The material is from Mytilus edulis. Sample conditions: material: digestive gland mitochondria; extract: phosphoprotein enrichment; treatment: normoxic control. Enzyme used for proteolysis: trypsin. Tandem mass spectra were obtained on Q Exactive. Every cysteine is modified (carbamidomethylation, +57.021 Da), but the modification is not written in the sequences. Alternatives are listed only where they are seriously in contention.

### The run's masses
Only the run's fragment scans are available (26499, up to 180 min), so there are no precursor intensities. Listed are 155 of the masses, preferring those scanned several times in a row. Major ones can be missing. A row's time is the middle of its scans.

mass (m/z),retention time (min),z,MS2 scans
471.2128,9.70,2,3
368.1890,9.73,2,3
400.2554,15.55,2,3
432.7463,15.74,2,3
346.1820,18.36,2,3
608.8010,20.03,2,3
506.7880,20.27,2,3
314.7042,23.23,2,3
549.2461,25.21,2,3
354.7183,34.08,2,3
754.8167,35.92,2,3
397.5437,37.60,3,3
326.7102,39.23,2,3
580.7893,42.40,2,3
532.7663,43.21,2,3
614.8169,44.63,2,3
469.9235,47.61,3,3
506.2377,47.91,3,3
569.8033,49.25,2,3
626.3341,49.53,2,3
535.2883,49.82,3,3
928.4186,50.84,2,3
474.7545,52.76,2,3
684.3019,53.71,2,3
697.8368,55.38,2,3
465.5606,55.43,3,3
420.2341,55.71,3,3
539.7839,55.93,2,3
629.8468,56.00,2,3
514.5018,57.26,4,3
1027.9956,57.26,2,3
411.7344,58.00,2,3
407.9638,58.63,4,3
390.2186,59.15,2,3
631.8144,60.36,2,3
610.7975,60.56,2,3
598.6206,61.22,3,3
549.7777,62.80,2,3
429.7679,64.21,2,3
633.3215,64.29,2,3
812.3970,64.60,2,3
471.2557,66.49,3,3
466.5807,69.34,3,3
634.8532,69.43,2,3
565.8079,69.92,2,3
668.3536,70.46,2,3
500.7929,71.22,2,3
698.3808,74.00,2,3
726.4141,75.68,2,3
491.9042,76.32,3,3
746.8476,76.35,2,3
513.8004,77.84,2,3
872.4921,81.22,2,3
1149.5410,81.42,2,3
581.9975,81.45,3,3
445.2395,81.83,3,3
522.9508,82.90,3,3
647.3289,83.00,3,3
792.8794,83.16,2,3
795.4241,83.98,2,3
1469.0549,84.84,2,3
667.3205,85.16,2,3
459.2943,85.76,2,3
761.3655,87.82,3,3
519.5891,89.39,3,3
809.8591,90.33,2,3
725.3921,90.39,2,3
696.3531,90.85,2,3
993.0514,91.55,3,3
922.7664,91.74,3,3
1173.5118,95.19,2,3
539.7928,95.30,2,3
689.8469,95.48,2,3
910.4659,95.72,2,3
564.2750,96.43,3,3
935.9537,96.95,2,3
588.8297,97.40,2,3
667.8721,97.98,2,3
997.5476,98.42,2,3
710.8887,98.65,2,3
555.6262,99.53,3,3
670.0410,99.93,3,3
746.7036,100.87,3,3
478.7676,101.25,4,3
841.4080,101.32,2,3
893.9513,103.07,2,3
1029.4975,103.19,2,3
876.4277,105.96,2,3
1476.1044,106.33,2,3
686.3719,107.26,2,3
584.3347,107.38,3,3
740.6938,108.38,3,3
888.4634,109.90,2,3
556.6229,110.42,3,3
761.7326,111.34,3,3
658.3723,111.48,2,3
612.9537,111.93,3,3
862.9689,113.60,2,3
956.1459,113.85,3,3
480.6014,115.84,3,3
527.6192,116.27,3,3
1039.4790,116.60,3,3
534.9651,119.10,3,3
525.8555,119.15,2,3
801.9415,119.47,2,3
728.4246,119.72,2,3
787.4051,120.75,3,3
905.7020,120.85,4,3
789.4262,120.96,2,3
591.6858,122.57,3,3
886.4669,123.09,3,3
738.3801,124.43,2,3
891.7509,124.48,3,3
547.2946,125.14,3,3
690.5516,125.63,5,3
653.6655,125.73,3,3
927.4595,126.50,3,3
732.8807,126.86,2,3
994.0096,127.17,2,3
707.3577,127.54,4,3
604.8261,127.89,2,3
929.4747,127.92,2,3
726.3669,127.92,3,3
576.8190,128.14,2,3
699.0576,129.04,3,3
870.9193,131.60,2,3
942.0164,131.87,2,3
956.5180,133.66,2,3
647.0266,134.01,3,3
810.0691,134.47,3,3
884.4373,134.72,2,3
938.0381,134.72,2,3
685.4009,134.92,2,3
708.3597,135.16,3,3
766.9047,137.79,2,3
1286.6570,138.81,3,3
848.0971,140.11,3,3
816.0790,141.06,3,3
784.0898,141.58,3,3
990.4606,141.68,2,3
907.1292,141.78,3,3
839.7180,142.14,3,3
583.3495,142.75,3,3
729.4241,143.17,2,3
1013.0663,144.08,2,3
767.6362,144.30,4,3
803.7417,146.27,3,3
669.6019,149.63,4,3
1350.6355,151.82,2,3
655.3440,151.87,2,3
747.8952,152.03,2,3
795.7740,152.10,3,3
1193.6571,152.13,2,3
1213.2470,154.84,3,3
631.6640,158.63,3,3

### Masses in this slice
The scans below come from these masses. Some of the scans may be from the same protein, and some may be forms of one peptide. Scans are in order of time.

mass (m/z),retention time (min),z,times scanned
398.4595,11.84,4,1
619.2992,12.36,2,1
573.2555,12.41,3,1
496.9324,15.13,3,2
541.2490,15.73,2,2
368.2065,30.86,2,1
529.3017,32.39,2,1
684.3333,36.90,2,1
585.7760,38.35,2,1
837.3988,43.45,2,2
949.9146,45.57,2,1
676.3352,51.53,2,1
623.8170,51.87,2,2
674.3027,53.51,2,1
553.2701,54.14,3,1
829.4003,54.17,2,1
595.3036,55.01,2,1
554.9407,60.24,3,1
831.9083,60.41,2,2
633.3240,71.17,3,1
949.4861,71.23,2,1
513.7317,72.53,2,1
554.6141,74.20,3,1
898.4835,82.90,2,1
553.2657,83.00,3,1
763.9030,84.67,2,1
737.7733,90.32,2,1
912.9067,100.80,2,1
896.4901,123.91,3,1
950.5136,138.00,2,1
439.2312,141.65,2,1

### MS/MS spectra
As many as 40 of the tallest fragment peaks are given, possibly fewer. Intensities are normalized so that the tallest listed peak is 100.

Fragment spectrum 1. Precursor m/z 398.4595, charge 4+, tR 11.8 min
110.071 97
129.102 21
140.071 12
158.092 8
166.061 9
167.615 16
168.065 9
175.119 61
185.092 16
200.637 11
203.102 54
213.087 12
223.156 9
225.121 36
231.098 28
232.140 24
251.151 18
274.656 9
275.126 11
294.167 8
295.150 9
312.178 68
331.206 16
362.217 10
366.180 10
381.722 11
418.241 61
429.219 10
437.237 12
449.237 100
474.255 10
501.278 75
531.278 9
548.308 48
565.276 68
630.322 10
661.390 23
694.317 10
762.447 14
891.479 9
Peptide: KLHSSM(ox)ETLVHHR, probability 99%
Source protein: Sorting nexin-2 (MEDL_19186, A0A8S3R6G4)
Explained peaks:
m/z 175.119: y1
m/z 312.178: y2
m/z 449.237: y3
m/z 225.121: y3 2+
m/z 548.308: y4
m/z 274.656: y4 2+
m/z 661.390: y5
m/z 381.722: y6 2+
m/z 891.479: y7
m/z 158.092: y1-NH3
m/z 294.167: y2-H2O
m/z 295.150: y2-NH3
m/z 531.278: y4-NH3
m/z 437.237: y7-H2O 2+
m/z 362.217: b3-NH3
m/z 203.102: internal ET-CO
m/z 213.087: internal ET-H2O
m/z 223.156: internal LH-CO
m/z 231.098: internal ET
m/z 251.151: internal LH
m/z 275.126: internal HH
m/z 110.071: H immonium

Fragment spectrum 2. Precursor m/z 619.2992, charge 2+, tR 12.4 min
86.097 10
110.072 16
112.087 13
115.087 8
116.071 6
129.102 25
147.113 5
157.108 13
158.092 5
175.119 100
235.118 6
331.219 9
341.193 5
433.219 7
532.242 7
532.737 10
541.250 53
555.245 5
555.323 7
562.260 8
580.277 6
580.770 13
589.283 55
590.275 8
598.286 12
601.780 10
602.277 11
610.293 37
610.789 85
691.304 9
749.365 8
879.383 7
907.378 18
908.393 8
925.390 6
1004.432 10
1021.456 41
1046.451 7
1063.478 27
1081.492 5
Peptide: RFEEESERR, probability 99%
Source protein: RDX (MEDL_36806, A0A8S3T3C9)
Explained peaks:
m/z 175.119: y1
m/z 331.219: y2
m/z 1081.492: y8
m/z 541.250: y8 2+
m/z 433.219: b3
m/z 562.260: b4
m/z 691.304: b5
m/z 907.378: b7
m/z 1063.478: b8
m/z 532.242: b8 2+
m/z 157.108: y1-H2O
m/z 158.092: y1-NH3
m/z 532.737: y8-NH3 2+
m/z 1046.451: b8-NH3
m/z 879.383: a7
m/z 610.293: parent-H2O 2+
m/z 610.789: parent-NH3 2+
m/z 112.087: R-NH3 immonium

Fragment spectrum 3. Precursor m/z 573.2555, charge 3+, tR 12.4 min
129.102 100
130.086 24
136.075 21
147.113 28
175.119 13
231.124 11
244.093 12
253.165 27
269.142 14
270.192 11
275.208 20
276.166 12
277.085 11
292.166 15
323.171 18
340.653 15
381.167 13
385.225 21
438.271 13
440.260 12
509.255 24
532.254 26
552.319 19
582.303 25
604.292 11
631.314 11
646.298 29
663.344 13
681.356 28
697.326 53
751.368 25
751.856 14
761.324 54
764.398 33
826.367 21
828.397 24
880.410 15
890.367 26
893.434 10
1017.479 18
Peptide: LRDM(ox)NDEM(ox)ENYKK, probability 99%
Source protein: RDX (MEDL_36806, A0A8S3T3C9)
Explained peaks:
m/z 147.113: y1
m/z 275.208: y2
m/z 438.271: y3
m/z 552.319: y4
m/z 681.356: y5
m/z 828.397: y6
m/z 270.192: b2
m/z 532.254: b4
m/z 646.298: b5
m/z 761.324: b6
m/z 381.167: b6 2+
m/z 890.367: b7
m/z 129.102: y1-H2O
m/z 130.086: y1-NH3
m/z 663.344: y5-H2O
m/z 764.398: y6-CH4SO
m/z 893.434: y7-CH4SO
m/z 253.165: b2-NH3
m/z 582.303: b5-CH4SO
m/z 697.326: b6-CH4SO
m/z 826.367: b7-CH4SO
m/z 244.093: internal EN
m/z 277.085: internal EM(ox)
m/z 292.166: internal YK
m/z 136.075: Y immonium

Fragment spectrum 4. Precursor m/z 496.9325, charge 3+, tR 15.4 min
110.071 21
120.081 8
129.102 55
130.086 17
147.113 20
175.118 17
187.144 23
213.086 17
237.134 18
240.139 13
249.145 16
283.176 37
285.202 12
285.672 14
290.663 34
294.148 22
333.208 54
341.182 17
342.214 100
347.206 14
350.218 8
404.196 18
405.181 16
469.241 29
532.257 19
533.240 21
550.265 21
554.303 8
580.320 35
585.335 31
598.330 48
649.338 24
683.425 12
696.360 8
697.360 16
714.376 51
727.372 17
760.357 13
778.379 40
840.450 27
Peptide: RKPDTIEVQQM(ox)K, probability 99%
Source protein: RDX (MEDL_36806, A0A8S3T3C9)
Explained peaks:
m/z 147.113: y1
m/z 294.148: y2
m/z 550.265: y4
m/z 649.338: y5
m/z 778.379: y6
m/z 285.202: b2
m/z 249.145: b4 2+
m/z 598.330: b5
m/z 840.450: b7
m/z 129.102: y1-H2O
m/z 130.086: y1-NH3
m/z 404.196: y3-H2O
m/z 405.181: y3-NH3
m/z 532.257: y4-H2O
m/z 533.240: y4-NH3
m/z 585.335: y5-CH4SO
m/z 714.376: y6-CH4SO
m/z 760.357: y6-H2O
m/z 240.139: b4-H2O 2+
m/z 580.320: b5-H2O
m/z 290.663: b5-H2O 2+
m/z 347.206: b6-H2O 2+
m/z 341.182: internal KPD

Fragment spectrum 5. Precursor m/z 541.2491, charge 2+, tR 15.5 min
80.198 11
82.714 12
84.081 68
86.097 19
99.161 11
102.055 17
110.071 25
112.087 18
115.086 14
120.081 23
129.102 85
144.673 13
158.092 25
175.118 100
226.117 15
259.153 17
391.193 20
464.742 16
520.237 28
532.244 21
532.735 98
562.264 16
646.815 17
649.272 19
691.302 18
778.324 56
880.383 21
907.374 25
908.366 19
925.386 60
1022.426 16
Relative to scan 2, this peptide measures about 156.10 Da lighter. The peaks in common include that scan's b4, b5, b7 and y1. Moved by the same mass: scan 2's y8 to 925.386 (y7 here).
Peptide: RFEEESER, probability 99%
Source protein: RDX (MEDL_36806, A0A8S3T3C9)
Explained peaks:
m/z 175.118: y1
m/z 391.193: y3
m/z 520.237: y4
m/z 649.272: y5
m/z 925.386: y7
m/z 562.264: b4
m/z 691.302: b5
m/z 778.324: b6
m/z 907.374: b7
m/z 158.092: y1-NH3
m/z 908.366: y7-NH3
m/z 532.244: parent-H2O 2+
m/z 532.735: parent-NH3 2+
m/z 102.055: E immonium
m/z 112.087: R-NH3 immonium
m/z 120.081: F immonium

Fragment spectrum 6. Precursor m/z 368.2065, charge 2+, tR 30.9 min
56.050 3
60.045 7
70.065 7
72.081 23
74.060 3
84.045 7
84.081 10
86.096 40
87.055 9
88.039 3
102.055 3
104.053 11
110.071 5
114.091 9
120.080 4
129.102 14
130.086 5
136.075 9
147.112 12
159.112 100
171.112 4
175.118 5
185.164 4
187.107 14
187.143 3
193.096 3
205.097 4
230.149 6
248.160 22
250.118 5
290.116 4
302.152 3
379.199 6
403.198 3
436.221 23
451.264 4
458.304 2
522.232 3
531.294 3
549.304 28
Peptide: SVIGMTK, probability 90%
Source protein: Sorting nexin-2 (MEDL_19186, A0A8S3R6G4)
Explained peaks:
m/z 147.112: y1
m/z 248.160: y2
m/z 379.199: y3
m/z 436.221: y4
m/z 549.304: y5
m/z 187.107: b2
m/z 129.102: y1-H2O
m/z 130.086: y1-NH3
m/z 230.149: y2-H2O
m/z 531.294: y5-H2O
m/z 60.045: a1
m/z 159.112: a2
m/z 171.112: internal IG
m/z 290.116: internal GMT
m/z 302.152: internal IGM
m/z 403.198: internal IGMT
m/z 72.081: V immonium
m/z 74.060: T immonium
m/z 84.081: K-NH3 immonium
m/z 86.096: L/I immonium
m/z 104.053: M immonium

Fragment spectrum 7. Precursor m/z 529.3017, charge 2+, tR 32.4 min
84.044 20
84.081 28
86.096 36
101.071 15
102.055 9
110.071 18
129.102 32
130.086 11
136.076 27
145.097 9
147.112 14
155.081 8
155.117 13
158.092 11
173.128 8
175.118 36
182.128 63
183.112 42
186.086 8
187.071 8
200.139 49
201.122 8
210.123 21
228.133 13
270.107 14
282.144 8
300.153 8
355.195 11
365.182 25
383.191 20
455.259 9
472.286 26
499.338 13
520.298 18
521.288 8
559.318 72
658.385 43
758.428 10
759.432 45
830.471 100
Peptide: QVATVSPTVR, probability 99%
Source protein: Uncharacterized protein (MEDL_16618, A0A8S3R4Y7)
Explained peaks:
m/z 175.118: y1
m/z 472.286: y4
m/z 559.318: y5
m/z 658.385: y6
m/z 759.432: y7
m/z 830.471: y8
m/z 228.133: b2
m/z 158.092: y1-NH3
m/z 455.259: y4-NH3
m/z 210.123: b2-H2O
m/z 282.144: b3-NH3
m/z 383.191: b4-NH3
m/z 101.071: a1
m/z 200.139: a2
m/z 520.298: parent-H2O 2+
m/z 173.128: internal TV-CO
m/z 183.112: internal TV-H2O
m/z 201.122: internal TV
m/z 84.044: Q-NH3 immonium

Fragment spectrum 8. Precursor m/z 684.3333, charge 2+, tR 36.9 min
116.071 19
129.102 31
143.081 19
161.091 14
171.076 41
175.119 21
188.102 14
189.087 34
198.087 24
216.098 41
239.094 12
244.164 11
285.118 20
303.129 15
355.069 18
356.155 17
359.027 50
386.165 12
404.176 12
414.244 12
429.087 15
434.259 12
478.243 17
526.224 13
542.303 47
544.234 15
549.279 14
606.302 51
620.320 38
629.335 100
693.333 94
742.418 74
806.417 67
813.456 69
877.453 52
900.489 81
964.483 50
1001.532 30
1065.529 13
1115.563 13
Peptide: STNTSALSGAGVM(ox)R, probability 99%
Source protein: Sorting nexin-2 (MEDL_19186, A0A8S3R6G4)
Explained peaks:
m/z 175.119: y1
m/z 478.243: y4
m/z 549.279: y5
m/z 606.302: y6
m/z 693.333: y7
m/z 806.417: y8
m/z 877.453: y9
m/z 964.483: y10
m/z 1065.529: y11
m/z 189.087: b2
m/z 303.129: b3
m/z 404.176: b4
m/z 414.244: y4-CH4SO
m/z 542.303: y6-CH4SO
m/z 629.335: y7-CH4SO
m/z 742.418: y8-CH4SO
m/z 813.456: y9-CH4SO
m/z 900.489: y10-CH4SO
m/z 1001.532: y11-CH4SO
m/z 171.076: b2-H2O
m/z 285.118: b3-H2O
m/z 386.165: b4-H2O
m/z 544.234: b6-H2O
m/z 161.091: a2
m/z 188.102: internal TN-CO
m/z 198.087: internal TN-H2O
m/z 216.098: internal TN

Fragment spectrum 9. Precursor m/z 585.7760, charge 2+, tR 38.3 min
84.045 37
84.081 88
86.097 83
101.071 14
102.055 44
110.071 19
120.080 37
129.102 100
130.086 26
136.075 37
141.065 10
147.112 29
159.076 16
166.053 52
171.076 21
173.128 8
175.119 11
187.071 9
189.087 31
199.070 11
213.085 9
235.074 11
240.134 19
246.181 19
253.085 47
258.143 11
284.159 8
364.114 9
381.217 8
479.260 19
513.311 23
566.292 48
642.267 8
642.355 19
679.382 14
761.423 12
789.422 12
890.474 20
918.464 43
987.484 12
Peptide: KRIDEFESM(ox), probability 99%
Source protein: RDX (MEDL_36806, A0A8S3T3C9)
Explained peaks:
m/z 166.053: y1
m/z 253.085: y2
m/z 513.311: b4
m/z 642.355: b5
m/z 789.422: b6
m/z 918.464: b7
m/z 189.087: y2-CH4SO
m/z 235.074: y2-H2O
m/z 364.114: y3-H2O
m/z 987.484: b8-H2O
m/z 761.423: a6
m/z 890.474: a7
m/z 84.045: E-H2O immonium
m/z 84.081: K-NH3 immonium
m/z 86.097: L/I immonium
m/z 102.055: E immonium
m/z 120.080: F immonium

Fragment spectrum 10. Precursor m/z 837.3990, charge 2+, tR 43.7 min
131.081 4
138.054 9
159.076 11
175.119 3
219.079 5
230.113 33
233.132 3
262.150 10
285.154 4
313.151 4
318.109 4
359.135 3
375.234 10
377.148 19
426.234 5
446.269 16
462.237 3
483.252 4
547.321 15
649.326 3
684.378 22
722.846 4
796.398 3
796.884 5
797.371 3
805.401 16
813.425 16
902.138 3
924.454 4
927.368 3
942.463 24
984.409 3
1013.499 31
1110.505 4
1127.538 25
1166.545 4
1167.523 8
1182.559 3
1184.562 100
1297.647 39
Peptide: SAAM(ox)LGNAEEHTALSR, probability 99%
Source protein: Sorting nexin-2 (MEDL_19186, A0A8S3R6G4)
Explained peaks:
m/z 175.119: y1
m/z 262.150: y2
m/z 375.234: y3
m/z 446.269: y4
m/z 547.321: y5
m/z 684.378: y6
m/z 813.425: y7
m/z 942.463: y8
m/z 1013.499: y9
m/z 1127.538: y10
m/z 1184.562: y11
m/z 1297.647: y12
m/z 649.326: y12 2+
m/z 722.846: y13 2+
m/z 159.076: b2
m/z 230.113: b3
m/z 377.148: b4
m/z 796.398: y7-NH3
m/z 924.454: y8-H2O
m/z 1110.505: y10-NH3
m/z 1166.545: y11-H2O
m/z 313.151: b4-CH4SO
m/z 359.135: b4-H2O
m/z 426.234: b5-CH4SO
m/z 483.252: b6-CH4SO
m/z 131.081: a2
m/z 805.401: parent-CH4SO 2+
m/z 219.079: internal AM(ox)
m/z 285.154: internal LGN

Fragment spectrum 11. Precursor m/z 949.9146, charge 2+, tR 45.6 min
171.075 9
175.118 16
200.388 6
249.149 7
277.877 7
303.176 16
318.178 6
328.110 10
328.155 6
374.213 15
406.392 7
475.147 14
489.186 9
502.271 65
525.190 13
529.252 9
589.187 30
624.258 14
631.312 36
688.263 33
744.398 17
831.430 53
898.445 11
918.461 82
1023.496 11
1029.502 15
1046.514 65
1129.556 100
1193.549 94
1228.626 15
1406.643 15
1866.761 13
Peptide: ESEM(ox)NVM(ox)QSSLEQAQR, probability 99%
Source protein: RDX (MEDL_36806, A0A8S3T3C9)
Explained peaks:
m/z 175.118: y1
m/z 303.176: y2
m/z 374.213: y3
m/z 502.271: y4
m/z 631.312: y5
m/z 744.398: y6
m/z 831.430: y7
m/z 918.461: y8
m/z 1046.514: y9
m/z 1193.549: y10
m/z 1029.502: y9-NH3
m/z 1129.556: y10-CH4SO
m/z 1228.626: y11-CH4SO
m/z 328.110: b3-H2O
m/z 475.147: b4-H2O
m/z 589.187: b5-H2O
m/z 688.263: b6-H2O

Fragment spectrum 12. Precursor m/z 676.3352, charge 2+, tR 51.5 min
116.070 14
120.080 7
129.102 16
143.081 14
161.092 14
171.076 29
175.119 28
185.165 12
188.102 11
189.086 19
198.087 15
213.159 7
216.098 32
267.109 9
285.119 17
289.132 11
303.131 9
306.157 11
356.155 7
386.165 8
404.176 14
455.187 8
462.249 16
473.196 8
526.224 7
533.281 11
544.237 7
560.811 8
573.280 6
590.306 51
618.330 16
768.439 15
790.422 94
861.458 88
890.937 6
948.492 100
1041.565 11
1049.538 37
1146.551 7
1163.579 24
Relative to scan 8, this peptide measures about 16.00 Da lighter. The peaks in common include that scan's b2, b3, b4 and y1. Shifted by that mass: scan 8's y4 to 462.249, y5 to 533.281, y6 to 590.306, y8 to 790.422, y9 to 861.458.
Peptide: STNTSALSGAGVMR, probability 99%
Source protein: Sorting nexin-2 (MEDL_19186, A0A8S3R6G4)
Explained peaks:
m/z 175.119: y1
m/z 306.157: y2
m/z 462.249: y4
m/z 533.281: y5
m/z 590.306: y6
m/z 790.422: y8
m/z 861.458: y9
m/z 948.492: y10
m/z 1049.538: y11
m/z 1163.579: y12
m/z 189.086: b2
m/z 303.131: b3
m/z 404.176: b4
m/z 289.132: y2-NH3
m/z 573.280: y6-NH3
m/z 1146.551: y12-NH3
m/z 171.076: b2-H2O
m/z 285.119: b3-H2O
m/z 386.165: b4-H2O
m/z 473.196: b5-H2O
m/z 544.237: b6-H2O
m/z 161.092: a2
m/z 188.102: internal TN-CO
m/z 198.087: internal TN-H2O
m/z 216.098: internal TN

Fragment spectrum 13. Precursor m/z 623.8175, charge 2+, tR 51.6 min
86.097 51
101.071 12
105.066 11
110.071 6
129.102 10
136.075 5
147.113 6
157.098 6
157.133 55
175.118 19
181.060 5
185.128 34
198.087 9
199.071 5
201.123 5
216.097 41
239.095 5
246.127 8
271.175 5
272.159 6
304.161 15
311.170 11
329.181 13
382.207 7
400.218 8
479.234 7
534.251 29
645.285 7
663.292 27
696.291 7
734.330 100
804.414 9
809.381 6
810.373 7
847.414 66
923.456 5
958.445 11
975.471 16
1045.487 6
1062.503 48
Peptide: ALSQLAETEER, probability 99%
Source protein: Sorting nexin-2 (MEDL_19186, A0A8S3R6G4)
Explained peaks:
m/z 175.118: y1
m/z 304.161: y2
m/z 534.251: y4
m/z 663.292: y5
m/z 734.330: y6
m/z 847.414: y7
m/z 975.471: y8
m/z 1062.503: y9
m/z 185.128: b2
m/z 272.159: b3
m/z 400.218: b4
m/z 645.285: y5-H2O
m/z 958.445: y8-NH3
m/z 479.234: y8-H2O 2+
m/z 1045.487: y9-NH3
m/z 382.207: b4-H2O
m/z 157.133: a2
m/z 198.087: internal SQ-H2O
m/z 201.123: internal LS
m/z 216.097: internal SQ
m/z 311.170: internal LSQ-H2O
m/z 329.181: internal LSQ
m/z 86.097: L/I immonium
m/z 101.071: Q immonium

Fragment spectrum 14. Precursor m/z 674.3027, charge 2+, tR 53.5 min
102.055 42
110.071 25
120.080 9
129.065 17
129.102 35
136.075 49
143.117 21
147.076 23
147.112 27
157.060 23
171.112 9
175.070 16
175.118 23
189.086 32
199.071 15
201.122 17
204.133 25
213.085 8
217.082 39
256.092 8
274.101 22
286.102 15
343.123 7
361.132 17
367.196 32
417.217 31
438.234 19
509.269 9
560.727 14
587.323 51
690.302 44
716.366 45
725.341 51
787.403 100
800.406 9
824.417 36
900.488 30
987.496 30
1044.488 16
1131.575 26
Peptide: SSEGYVTDAAYGK, probability 90%
Source protein: Uncharacterized protein (MEDL_40142, A0A8S3SZ90)
Explained peaks:
m/z 147.112: y1
m/z 204.133: y2
m/z 367.196: y3
m/z 438.234: y4
m/z 509.269: y5
m/z 725.341: y7
m/z 824.417: y8
m/z 1044.488: y10
m/z 175.070: b2
m/z 361.132: b4
m/z 129.102: y1-H2O
m/z 157.060: b2-H2O
m/z 286.102: b3-H2O
m/z 343.123: b4-H2O
m/z 147.076: a2
m/z 256.092: internal SEG-H2O
m/z 274.101: internal SEG
m/z 102.055: E immonium
m/z 136.075: Y immonium

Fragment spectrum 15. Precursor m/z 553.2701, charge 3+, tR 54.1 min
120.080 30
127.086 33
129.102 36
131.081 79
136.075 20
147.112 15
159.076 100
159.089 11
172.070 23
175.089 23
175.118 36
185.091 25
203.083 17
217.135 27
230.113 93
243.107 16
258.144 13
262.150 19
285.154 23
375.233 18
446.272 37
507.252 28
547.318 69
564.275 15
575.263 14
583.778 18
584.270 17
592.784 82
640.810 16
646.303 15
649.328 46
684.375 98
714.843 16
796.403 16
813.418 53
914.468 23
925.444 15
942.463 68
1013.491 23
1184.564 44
Compared with scan 10, this peptide measures about 15.99 Da lighter. Recurring here: scan 10's y4, y5, y6, y7, y8, y9, y11 and y12 2+. Shifted by that mass, divided by the ion's charge: scan 10's y13 2+ to 714.843.
Peptide: SAAMLGNAEEHTALSR, probability 99%
Source protein: Sorting nexin-2 (MEDL_19186, A0A8S3R6G4)
Explained peaks:
m/z 175.118: y1
m/z 262.150: y2
m/z 375.233: y3
m/z 446.272: y4
m/z 547.318: y5
m/z 684.375: y6
m/z 813.418: y7
m/z 942.463: y8
m/z 1013.491: y9
m/z 507.252: y9 2+
m/z 564.275: y10 2+
m/z 1184.564: y11
m/z 592.784: y11 2+
m/z 649.328: y12 2+
m/z 714.843: y13 2+
m/z 159.076: b2
m/z 230.113: b3
m/z 583.778: y11-H2O 2+
m/z 584.270: y11-NH3 2+
m/z 640.810: y12-NH3 2+
m/z 131.081: a2
m/z 172.070: internal GN
m/z 175.089: internal AM-CO
m/z 203.083: internal AM
m/z 243.107: internal GNA
m/z 285.154: internal LGN

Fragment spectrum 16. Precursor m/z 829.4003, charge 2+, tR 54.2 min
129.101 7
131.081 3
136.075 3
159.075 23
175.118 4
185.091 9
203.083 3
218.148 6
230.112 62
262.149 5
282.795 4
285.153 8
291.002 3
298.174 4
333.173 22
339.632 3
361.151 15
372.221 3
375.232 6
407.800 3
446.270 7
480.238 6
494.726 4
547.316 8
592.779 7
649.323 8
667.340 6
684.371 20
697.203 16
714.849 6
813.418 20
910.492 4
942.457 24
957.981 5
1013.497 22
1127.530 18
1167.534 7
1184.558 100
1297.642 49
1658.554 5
Same neutral mass as scan 15, in a different charge state and at about the same time. The peaks in common include scan 15's y6, y7, y8, y9, y11, y11 2+, y12 2+ and y13 2+.
Peptide: SAAMLGNAEEHTALSR, probability 99%
Source protein: Sorting nexin-2 (MEDL_19186, A0A8S3R6G4)
Explained peaks:
m/z 175.118: y1
m/z 262.149: y2
m/z 375.232: y3
m/z 446.270: y4
m/z 547.316: y5
m/z 684.371: y6
m/z 813.418: y7
m/z 942.457: y8
m/z 1013.497: y9
m/z 1127.530: y10
m/z 1184.558: y11
m/z 592.779: y11 2+
m/z 1297.642: y12
m/z 649.323: y12 2+
m/z 714.849: y13 2+
m/z 159.075: b2
m/z 230.112: b3
m/z 361.151: b4
m/z 667.340: y6-NH3
m/z 1167.534: y11-NH3
m/z 131.081: a2
m/z 203.083: internal AM
m/z 285.153: internal LGN

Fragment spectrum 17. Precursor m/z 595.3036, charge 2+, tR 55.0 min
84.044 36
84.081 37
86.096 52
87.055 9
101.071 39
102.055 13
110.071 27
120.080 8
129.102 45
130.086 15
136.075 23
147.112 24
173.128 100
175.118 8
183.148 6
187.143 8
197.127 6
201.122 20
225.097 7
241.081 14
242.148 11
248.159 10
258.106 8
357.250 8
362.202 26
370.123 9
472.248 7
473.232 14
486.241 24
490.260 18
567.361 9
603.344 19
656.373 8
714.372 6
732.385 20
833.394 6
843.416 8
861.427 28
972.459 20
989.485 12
Peptide: SLQEELQNTK, probability 99%
Source protein: RDX (MEDL_36806, A0A8S3T3C9)
Explained peaks:
m/z 147.112: y1
m/z 248.159: y2
m/z 362.202: y3
m/z 490.260: y4
m/z 603.344: y5
m/z 732.385: y6
m/z 861.427: y7
m/z 989.485: y8
m/z 201.122: b2
m/z 129.102: y1-H2O
m/z 130.086: y1-NH3
m/z 472.248: y4-H2O
m/z 473.232: y4-NH3
m/z 714.372: y6-H2O
m/z 843.416: y7-H2O
m/z 972.459: y8-NH3
m/z 486.241: y8-H2O 2+
m/z 173.128: a2
m/z 242.148: internal LQ
m/z 258.106: internal QE
m/z 84.044: E-H2O immonium
m/z 84.081: K-NH3 immonium
m/z 86.096: L/I immonium
m/z 87.055: N immonium
m/z 101.071: Q immonium
m/z 102.055: E immonium

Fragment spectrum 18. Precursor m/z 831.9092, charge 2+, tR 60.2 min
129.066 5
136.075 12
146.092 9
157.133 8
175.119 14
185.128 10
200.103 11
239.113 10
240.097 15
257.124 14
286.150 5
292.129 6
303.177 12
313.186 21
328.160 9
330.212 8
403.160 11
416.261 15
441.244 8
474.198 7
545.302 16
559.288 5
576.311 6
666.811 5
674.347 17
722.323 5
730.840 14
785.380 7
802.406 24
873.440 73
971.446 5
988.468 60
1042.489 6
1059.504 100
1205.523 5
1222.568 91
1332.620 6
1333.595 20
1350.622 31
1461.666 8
Peptide: LAQQYADAQEEIQR, probability 99%
Source protein: RDX (MEDL_36806, A0A8S3T3C9)
Explained peaks:
m/z 175.119: y1
m/z 303.177: y2
m/z 416.261: y3
m/z 545.302: y4
m/z 674.347: y5
m/z 802.406: y6
m/z 873.440: y7
m/z 988.468: y8
m/z 1059.504: y9
m/z 1222.568: y10
m/z 1350.622: y11
m/z 185.128: b2
m/z 313.186: b3
m/z 441.244: b4
m/z 286.150: y2-NH3
m/z 785.380: y6-NH3
m/z 1332.620: y11-H2O
m/z 1333.595: y11-NH3
m/z 666.811: y11-H2O 2+
m/z 1461.666: y12-NH3
m/z 730.840: y12-H2O 2+
m/z 157.133: a2
m/z 200.103: internal AQ
m/z 257.124: internal QQ
m/z 292.129: internal QY
m/z 328.160: internal AQQ
m/z 136.075: Y immonium

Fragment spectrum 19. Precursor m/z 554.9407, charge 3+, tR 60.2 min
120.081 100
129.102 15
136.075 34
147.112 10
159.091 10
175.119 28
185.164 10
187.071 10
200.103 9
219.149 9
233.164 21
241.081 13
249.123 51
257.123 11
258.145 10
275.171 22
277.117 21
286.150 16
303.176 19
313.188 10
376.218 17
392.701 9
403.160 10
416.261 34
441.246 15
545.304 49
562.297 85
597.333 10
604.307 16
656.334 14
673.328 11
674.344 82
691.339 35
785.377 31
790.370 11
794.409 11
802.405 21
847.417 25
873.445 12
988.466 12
The same neutral mass as scan 18, at another charge and at about the same time. The peaks in common include that scan's y1, y2, y3, y4, y5, y6, y7 and y8.
Peptide: LAQQYADAQEEIQR, probability 99%
Source protein: RDX (MEDL_36806, A0A8S3T3C9)
Explained peaks:
m/z 175.119: y1
m/z 303.176: y2
m/z 416.261: y3
m/z 545.304: y4
m/z 674.344: y5
m/z 802.405: y6
m/z 873.445: y7
m/z 988.466: y8
m/z 313.188: b3
m/z 441.246: b4
m/z 604.307: b5
m/z 790.370: b7
m/z 286.150: y2-NH3
m/z 656.334: y5-H2O
m/z 785.377: y6-NH3
m/z 392.701: y6-H2O 2+
m/z 187.071: internal AD
m/z 200.103: internal AQ
m/z 257.123: internal QQ
m/z 136.075: Y immonium

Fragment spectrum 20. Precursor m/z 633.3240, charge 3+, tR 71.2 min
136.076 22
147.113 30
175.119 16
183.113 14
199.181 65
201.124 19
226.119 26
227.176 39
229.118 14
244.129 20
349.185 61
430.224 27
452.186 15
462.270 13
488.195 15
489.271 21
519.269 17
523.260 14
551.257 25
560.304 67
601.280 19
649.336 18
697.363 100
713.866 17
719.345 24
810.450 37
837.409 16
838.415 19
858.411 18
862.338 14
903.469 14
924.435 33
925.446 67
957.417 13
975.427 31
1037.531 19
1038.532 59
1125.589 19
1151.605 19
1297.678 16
Peptide: IDDKETASDLLHAENVK, probability 99%
Source protein: RDX (MEDL_36806, A0A8S3T3C9)
Explained peaks:
m/z 147.113: y1
m/z 489.271: y4
m/z 560.304: y5
m/z 697.363: y6
m/z 349.185: y6 2+
m/z 810.450: y7
m/z 462.270: y8 2+
m/z 1125.589: y10
m/z 1297.678: y12
m/z 649.336: y12 2+
m/z 713.866: y13 2+
m/z 229.118: b2
m/z 601.280: b5
m/z 975.427: b9
m/z 957.417: b9-H2O
m/z 201.124: a2
m/z 199.181: internal LL-CO
m/z 227.176: internal LL
m/z 244.129: internal DK
m/z 452.186: internal HAEN

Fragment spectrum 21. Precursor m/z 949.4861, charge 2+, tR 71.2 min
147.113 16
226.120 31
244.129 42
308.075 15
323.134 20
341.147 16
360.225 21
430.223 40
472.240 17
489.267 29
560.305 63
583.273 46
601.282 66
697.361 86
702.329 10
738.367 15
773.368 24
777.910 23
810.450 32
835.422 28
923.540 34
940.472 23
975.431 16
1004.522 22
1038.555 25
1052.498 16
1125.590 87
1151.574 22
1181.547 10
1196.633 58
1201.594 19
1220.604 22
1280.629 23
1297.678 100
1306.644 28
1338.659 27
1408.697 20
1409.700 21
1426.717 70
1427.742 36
The same neutral mass as scan 20, in a different charge state and at about the same time. Recurring here: that scan's b9, y1, y4, y5, y6, y7, y10 and y12.
Peptide: IDDKETASDLLHAENVK, probability 90%
Source protein: RDX (MEDL_36806, A0A8S3T3C9)
Explained peaks:
m/z 147.113: y1
m/z 360.225: y3
m/z 489.267: y4
m/z 560.305: y5
m/z 697.361: y6
m/z 810.450: y7
m/z 923.540: y8
m/z 1038.555: y9
m/z 1125.590: y10
m/z 1196.633: y11
m/z 1297.678: y12
m/z 1426.717: y13
m/z 777.910: y14 2+
m/z 835.422: y15 2+
m/z 472.240: b4
m/z 601.282: b5
m/z 702.329: b6
m/z 773.368: b7
m/z 975.431: b9
m/z 1201.594: b11
m/z 1338.659: b12
m/z 1409.700: b13
m/z 1408.697: y13-H2O
m/z 583.273: b5-H2O
m/z 940.472: parent-H2O 2+
m/z 244.129: internal DK

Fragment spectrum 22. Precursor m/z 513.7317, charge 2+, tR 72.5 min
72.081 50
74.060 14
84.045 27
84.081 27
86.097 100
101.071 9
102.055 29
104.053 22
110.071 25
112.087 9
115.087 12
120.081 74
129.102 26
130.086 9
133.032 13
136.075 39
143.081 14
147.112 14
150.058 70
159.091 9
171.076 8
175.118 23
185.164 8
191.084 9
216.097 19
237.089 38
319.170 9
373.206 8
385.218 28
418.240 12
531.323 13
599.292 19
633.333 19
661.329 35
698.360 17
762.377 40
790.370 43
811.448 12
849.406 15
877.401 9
Peptide: RIDEFESM, probability 98%
Source protein: RDX (MEDL_36806, A0A8S3T3C9)
Explained peaks:
m/z 150.058: y1
m/z 237.089: y2
m/z 385.218: b3
m/z 661.329: b5
m/z 790.370: b6
m/z 877.401: b7
m/z 633.333: a5
m/z 762.377: a6
m/z 849.406: a7
m/z 84.045: E-H2O immonium
m/z 86.097: L/I immonium
m/z 102.055: E immonium
m/z 104.053: M immonium
m/z 112.087: R-NH3 immonium
m/z 120.081: F immonium

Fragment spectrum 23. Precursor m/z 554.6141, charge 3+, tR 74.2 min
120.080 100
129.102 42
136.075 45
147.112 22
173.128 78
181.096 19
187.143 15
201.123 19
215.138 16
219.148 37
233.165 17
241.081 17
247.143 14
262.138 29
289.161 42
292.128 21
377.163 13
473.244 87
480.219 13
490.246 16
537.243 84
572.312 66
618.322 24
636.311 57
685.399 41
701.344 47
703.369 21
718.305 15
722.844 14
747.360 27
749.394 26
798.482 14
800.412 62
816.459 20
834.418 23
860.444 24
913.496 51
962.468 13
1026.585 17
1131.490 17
Against scan 17, the neutral mass is about 472.23 Da heavier. Recurring here: that scan's b2 and y1. Moved by the same mass: scan 17's y3 to 834.418 (y7 here), y4 to 962.468 (y8 here).
Peptide: SLQEELQN(deam)TKIDDK, probability 90%
Source protein: RDX (MEDL_36806, A0A8S3T3C9)
Explained peaks:
m/z 147.112: y1
m/z 262.138: y2
m/z 377.163: y3
m/z 490.246: y4
m/z 834.418: y7
m/z 962.468: y8
m/z 201.123: b2
m/z 129.102: y1-H2O
m/z 722.844: y12-NH3 2+
m/z 173.128: a2

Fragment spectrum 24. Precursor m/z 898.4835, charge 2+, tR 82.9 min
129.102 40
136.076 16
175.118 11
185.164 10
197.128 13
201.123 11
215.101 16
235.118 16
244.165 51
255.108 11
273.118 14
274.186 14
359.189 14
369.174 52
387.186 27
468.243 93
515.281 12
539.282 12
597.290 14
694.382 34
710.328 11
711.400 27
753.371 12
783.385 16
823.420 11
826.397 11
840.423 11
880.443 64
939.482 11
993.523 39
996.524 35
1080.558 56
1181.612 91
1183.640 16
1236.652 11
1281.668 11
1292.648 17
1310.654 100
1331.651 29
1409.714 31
Peptide: GNTQLVSVGVEPVGVDPK isolated at M+1, probability 70% / GNTQ(deam)LVSVGVEPVGVDPK, probability 15% / other, probability 15%
The extra dalton could be deamidation or an isotope peak.
Source protein: Choice-of-anchor I domain-containing protein (MEDL_38090, A0A8S3SZC2)
Explained peaks for the first candidate:
m/z 244.165: y2
m/z 359.189: y3
m/z 515.281: y5
m/z 711.400: y7
m/z 996.524: y10
m/z 273.118: b3
m/z 1181.612: b12
m/z 129.102: y1-H2O
m/z 823.420: y8-NH3
m/z 255.108: b3-H2O
m/z 369.174: internal GVDP
m/z 468.243: internal PVGVD

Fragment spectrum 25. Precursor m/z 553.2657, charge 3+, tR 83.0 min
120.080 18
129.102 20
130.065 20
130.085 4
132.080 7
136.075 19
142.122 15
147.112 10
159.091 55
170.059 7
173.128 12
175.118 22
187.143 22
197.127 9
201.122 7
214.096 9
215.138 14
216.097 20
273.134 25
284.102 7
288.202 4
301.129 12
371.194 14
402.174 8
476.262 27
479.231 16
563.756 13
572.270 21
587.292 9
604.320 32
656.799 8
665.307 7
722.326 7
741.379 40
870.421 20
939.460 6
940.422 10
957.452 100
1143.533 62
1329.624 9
Peptide: ITNWWSEHQGMLR, probability 99%
Source protein: RDX (MEDL_36806, A0A8S3T3C9)
Explained peaks:
m/z 175.118: y1
m/z 288.202: y2
m/z 476.262: y4
m/z 604.320: y5
m/z 741.379: y6
m/z 371.194: y6 2+
m/z 870.421: y7
m/z 957.452: y8
m/z 479.231: y8 2+
m/z 1143.533: y9
m/z 572.270: y9 2+
m/z 665.307: y10 2+
m/z 722.326: y11 2+
m/z 215.138: b2
m/z 587.292: y5-NH3
m/z 940.422: y8-NH3
m/z 563.756: y9-NH3 2+
m/z 656.799: y10-NH3 2+
m/z 197.127: b2-H2O
m/z 187.143: a2
m/z 216.097: internal TN
m/z 273.134: internal NW-CO
m/z 301.129: internal NW
m/z 402.174: internal TNW
m/z 159.091: W immonium

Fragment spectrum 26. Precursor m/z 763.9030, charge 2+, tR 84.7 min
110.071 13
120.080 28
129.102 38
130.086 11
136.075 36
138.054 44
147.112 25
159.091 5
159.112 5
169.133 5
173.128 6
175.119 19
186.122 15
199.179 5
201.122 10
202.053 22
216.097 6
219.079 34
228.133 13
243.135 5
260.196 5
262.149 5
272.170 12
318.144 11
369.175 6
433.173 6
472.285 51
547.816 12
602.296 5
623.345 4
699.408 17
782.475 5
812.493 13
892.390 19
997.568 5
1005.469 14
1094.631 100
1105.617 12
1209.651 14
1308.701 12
Peptide: AM(ox)VDPGQINIPISR, probability 99%
Source protein: Uncharacterized protein (MEDL_40142, A0A8S3SZ90)
Explained peaks:
m/z 175.119: y1
m/z 262.149: y2
m/z 472.285: y4
m/z 699.408: y6
m/z 812.493: y7
m/z 997.568: y9
m/z 1094.631: y10
m/z 547.816: y10 2+
m/z 1209.651: y11
m/z 1308.701: y12
m/z 219.079: b2
m/z 318.144: b3
m/z 433.173: b4
m/z 369.175: b4-CH4SO
m/z 173.128: internal IS-CO
m/z 201.122: internal IS
m/z 228.133: internal IN
m/z 623.345: internal PGQINI

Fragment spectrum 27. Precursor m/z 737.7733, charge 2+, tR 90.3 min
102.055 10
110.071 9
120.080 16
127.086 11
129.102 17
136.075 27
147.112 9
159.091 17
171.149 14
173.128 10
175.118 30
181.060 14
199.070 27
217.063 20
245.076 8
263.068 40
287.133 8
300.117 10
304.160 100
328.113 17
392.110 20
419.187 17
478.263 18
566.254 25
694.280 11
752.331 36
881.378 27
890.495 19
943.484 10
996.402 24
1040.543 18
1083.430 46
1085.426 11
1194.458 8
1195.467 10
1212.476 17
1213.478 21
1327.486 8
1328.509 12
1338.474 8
Peptide: M(ox)DESDEWFDER, probability 99%
Source protein: Sorting nexin-2 (MEDL_19186, A0A8S3R6G4)
Explained peaks:
m/z 175.118: y1
m/z 304.160: y2
m/z 419.187: y3
m/z 566.254: y4
m/z 752.331: y5
m/z 881.378: y6
m/z 996.402: y7
m/z 1083.430: y8
m/z 1212.476: y9
m/z 263.068: b2
m/z 392.110: b3
m/z 287.133: y2-NH3
m/z 1194.458: y9-H2O
m/z 199.070: b2-CH4SO
m/z 328.113: b3-CH4SO
m/z 245.076: internal DE
m/z 102.055: E immonium
m/z 120.080: F immonium
m/z 159.091: W immonium
m/z 1195.467: y9-H2O isotope
m/z 1213.478: y9 isotope

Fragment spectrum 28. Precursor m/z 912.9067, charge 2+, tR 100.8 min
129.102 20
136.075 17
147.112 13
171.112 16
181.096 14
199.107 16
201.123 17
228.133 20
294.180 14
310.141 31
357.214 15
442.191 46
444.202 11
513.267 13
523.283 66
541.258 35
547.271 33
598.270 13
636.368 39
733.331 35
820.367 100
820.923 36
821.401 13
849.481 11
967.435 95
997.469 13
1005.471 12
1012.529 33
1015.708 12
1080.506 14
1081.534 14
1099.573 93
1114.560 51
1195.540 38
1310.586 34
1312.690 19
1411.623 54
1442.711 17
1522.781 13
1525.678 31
Peptide: ADINTDDLFSGEGDEVK, probability 99%
Source protein: a variant or close relative of Sorting nexin-2 (MEDL_19186, A0A8S3R6G4)
Explained peaks:
m/z 147.112: y1
m/z 547.271: y5
m/z 733.331: y7
m/z 820.367: y8
m/z 967.435: y9
m/z 1080.506: y10
m/z 1195.540: y11
m/z 598.270: y11 2+
m/z 1310.586: y12
m/z 1411.623: y13
m/z 1525.678: y14
m/z 1005.471: b9
m/z 129.102: y1-H2O
m/z 357.214: y3-H2O
m/z 228.133: internal IN

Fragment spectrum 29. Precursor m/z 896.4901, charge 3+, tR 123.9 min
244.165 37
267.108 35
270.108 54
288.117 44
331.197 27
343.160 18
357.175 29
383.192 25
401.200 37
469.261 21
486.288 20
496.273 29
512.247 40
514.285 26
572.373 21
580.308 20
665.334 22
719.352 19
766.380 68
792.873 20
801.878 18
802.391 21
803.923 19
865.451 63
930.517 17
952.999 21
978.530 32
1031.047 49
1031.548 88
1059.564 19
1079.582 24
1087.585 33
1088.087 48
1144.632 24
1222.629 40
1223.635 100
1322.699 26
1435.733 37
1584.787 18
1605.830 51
Peptide: GTELLLGVDALGLNVYEKDDKLSPK, probability 99%
Source protein: RDX (MEDL_36806, A0A8S3T3C9)
Explained peaks:
m/z 244.165: y2
m/z 331.197: y3
m/z 572.373: y5
m/z 930.517: y8
m/z 1059.564: y9
m/z 1222.629: y10
m/z 1435.733: y12
m/z 1605.830: y14
m/z 952.999: y17 2+
m/z 1031.047: y19 2+
m/z 1087.585: y20 2+
m/z 288.117: b3
m/z 401.200: b4
m/z 514.285: b5
m/z 270.108: b3-H2O
m/z 383.192: b4-H2O
m/z 496.273: b5-H2O
m/z 486.288: a5
m/z 343.160: internal GVDA
m/z 357.175: internal DALG
m/z 1031.548: y19 2+ isotope
m/z 1088.087: y20 2+ isotope

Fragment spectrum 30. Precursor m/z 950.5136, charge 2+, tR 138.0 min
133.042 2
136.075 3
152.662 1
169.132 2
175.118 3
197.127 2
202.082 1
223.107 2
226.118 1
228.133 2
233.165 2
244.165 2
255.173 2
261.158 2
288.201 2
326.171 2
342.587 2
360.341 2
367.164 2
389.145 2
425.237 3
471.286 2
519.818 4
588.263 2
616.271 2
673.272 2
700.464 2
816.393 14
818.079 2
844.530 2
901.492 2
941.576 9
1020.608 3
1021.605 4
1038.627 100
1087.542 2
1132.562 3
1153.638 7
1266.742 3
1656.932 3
Peptide: GGLDGSFIDPPGSVSILLR, probability 99%
Source protein: Choice-of-anchor I domain-containing protein (MEDL_38090, A0A8S3SZC2)
Explained peaks:
m/z 175.118: y1
m/z 288.201: y2
m/z 700.464: y6
m/z 844.530: y8
m/z 941.576: y9
m/z 471.286: y9 2+
m/z 1038.627: y10
m/z 519.818: y10 2+
m/z 1153.638: y11
m/z 1266.742: y12
m/z 228.133: b3
m/z 1020.608: y10-H2O
m/z 1021.605: y10-NH3
m/z 616.271: b7-H2O
m/z 233.165: internal FI-CO
m/z 261.158: internal FI
m/z 326.171: internal IDP

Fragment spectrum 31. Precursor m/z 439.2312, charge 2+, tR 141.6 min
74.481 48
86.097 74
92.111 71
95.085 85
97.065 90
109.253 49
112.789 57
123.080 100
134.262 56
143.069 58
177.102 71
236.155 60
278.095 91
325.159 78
Peptide: (pyro)-QGRDKYK, probability 60% / other, probability 40%
Source protein: RDX (MEDL_36806, A0A8S3T3C9), if the peptide is right
Explained peaks:
m/z 325.159: b3

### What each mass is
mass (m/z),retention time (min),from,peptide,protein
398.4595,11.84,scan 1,KLHSSM(ox)ETLVHHR,Sorting nexin-2 (A0A8S3R6G4)
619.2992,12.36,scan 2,RFEEESERR,RDX (A0A8S3T3C9)
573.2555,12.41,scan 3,LRDM(ox)NDEM(ox)ENYKK,RDX (A0A8S3T3C9)
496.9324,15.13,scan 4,RKPDTIEVQQM(ox)K,RDX (A0A8S3T3C9)
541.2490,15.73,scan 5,RFEEESER,RDX (A0A8S3T3C9)
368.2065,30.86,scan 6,SVIGMTK,Sorting nexin-2 (A0A8S3R6G4)
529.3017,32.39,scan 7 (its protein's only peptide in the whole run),QVATVSPTVR,Uncharacterized protein (A0A8S3R4Y7) (rests on one peptide)
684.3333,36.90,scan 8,STNTSALSGAGVM(ox)R,Sorting nexin-2 (A0A8S3R6G4)
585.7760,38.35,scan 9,KRIDEFESM(ox),RDX (A0A8S3T3C9)
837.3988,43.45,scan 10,SAAM(ox)LGNAEEHTALSR,Sorting nexin-2 (A0A8S3R6G4)
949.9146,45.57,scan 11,ESEM(ox)NVM(ox)QSSLEQAQR,RDX (A0A8S3T3C9)
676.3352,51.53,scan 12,STNTSALSGAGVMR,Sorting nexin-2 (A0A8S3R6G4)
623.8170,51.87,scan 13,ALSQLAETEER,Sorting nexin-2 (A0A8S3R6G4)
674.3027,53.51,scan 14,SSEGYVTDAAYGK,Uncharacterized protein (A0A8S3SZ90)
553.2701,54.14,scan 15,SAAMLGNAEEHTALSR,Sorting nexin-2 (A0A8S3R6G4)
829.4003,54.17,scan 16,SAAMLGNAEEHTALSR,Sorting nexin-2 (A0A8S3R6G4)
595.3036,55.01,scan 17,SLQEELQNTK,RDX (A0A8S3T3C9)
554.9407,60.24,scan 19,LAQQYADAQEEIQR,RDX (A0A8S3T3C9)
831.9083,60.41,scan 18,LAQQYADAQEEIQR,RDX (A0A8S3T3C9)
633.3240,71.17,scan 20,IDDKETASDLLHAENVK,RDX (A0A8S3T3C9)
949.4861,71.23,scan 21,IDDKETASDLLHAENVK,RDX (A0A8S3T3C9)
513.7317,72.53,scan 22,RIDEFESM,RDX (A0A8S3T3C9)
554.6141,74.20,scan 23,SLQEELQN(deam)TKIDDK,RDX (A0A8S3T3C9)
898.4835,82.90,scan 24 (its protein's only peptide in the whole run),GNTQLVSVGVEPVGVDPK isolated at M+1 (uncertain),Choice-of-anchor I domain-containing protein (A0A8S3SZC2) (rests on one peptide)
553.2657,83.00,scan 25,ITNWWSEHQGMLR,RDX (A0A8S3T3C9)
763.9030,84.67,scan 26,AM(ox)VDPGQINIPISR,Uncharacterized protein (A0A8S3SZ90)
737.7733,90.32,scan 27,M(ox)DESDEWFDER,Sorting nexin-2 (A0A8S3R6G4)
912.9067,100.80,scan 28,ADINTDDLFSGEGDEVK,a variant or close relative of Sorting nexin-2 (A0A8S3R6G4)
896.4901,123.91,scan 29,GTELLLGVDALGLNVYEKDDKLSPK,RDX (A0A8S3T3C9)
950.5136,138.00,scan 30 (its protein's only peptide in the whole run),GGLDGSFIDPPGSVSILLR,Choice-of-anchor I domain-containing protein (A0A8S3SZC2) (rests on one peptide)
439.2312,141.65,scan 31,(pyro)-QGRDKYK (uncertain),"RDX (A0A8S3T3C9), if the peptide is right"

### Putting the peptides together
- Scans 1, 6, 8, 10, 12, 13, 15, 16, 27 and 28: 7 peptides of Sorting nexin-2 (MEDL_19186, A0A8S3R6G4) or of its close relatives.
- Scans 2, 3, 4, 5, 9, 11, 17, 18, 19, 20, 21, 22, 23, 25 and 29: 13 peptides of RDX (MEDL_36806, A0A8S3T3C9). These scans cover residues 172-184, 213-237, 295-306, 346-354, 365-377, 410-423, 432-447, 552-578 and 597-605 of its 605 residues. Scan 31 may belong here too.
- Scans 14 and 26: 2 peptides of Uncharacterized protein (MEDL_40142, A0A8S3SZ90). These scans cover residues 218-231 and 490-502 of its 1148 residues.
- Scans 24 and 30: 2 peptides of Choice-of-anchor I domain-containing protein (MEDL_38090, A0A8S3SZC2). These scans cover residues 662-679 and 698-716 of its 1648 residues.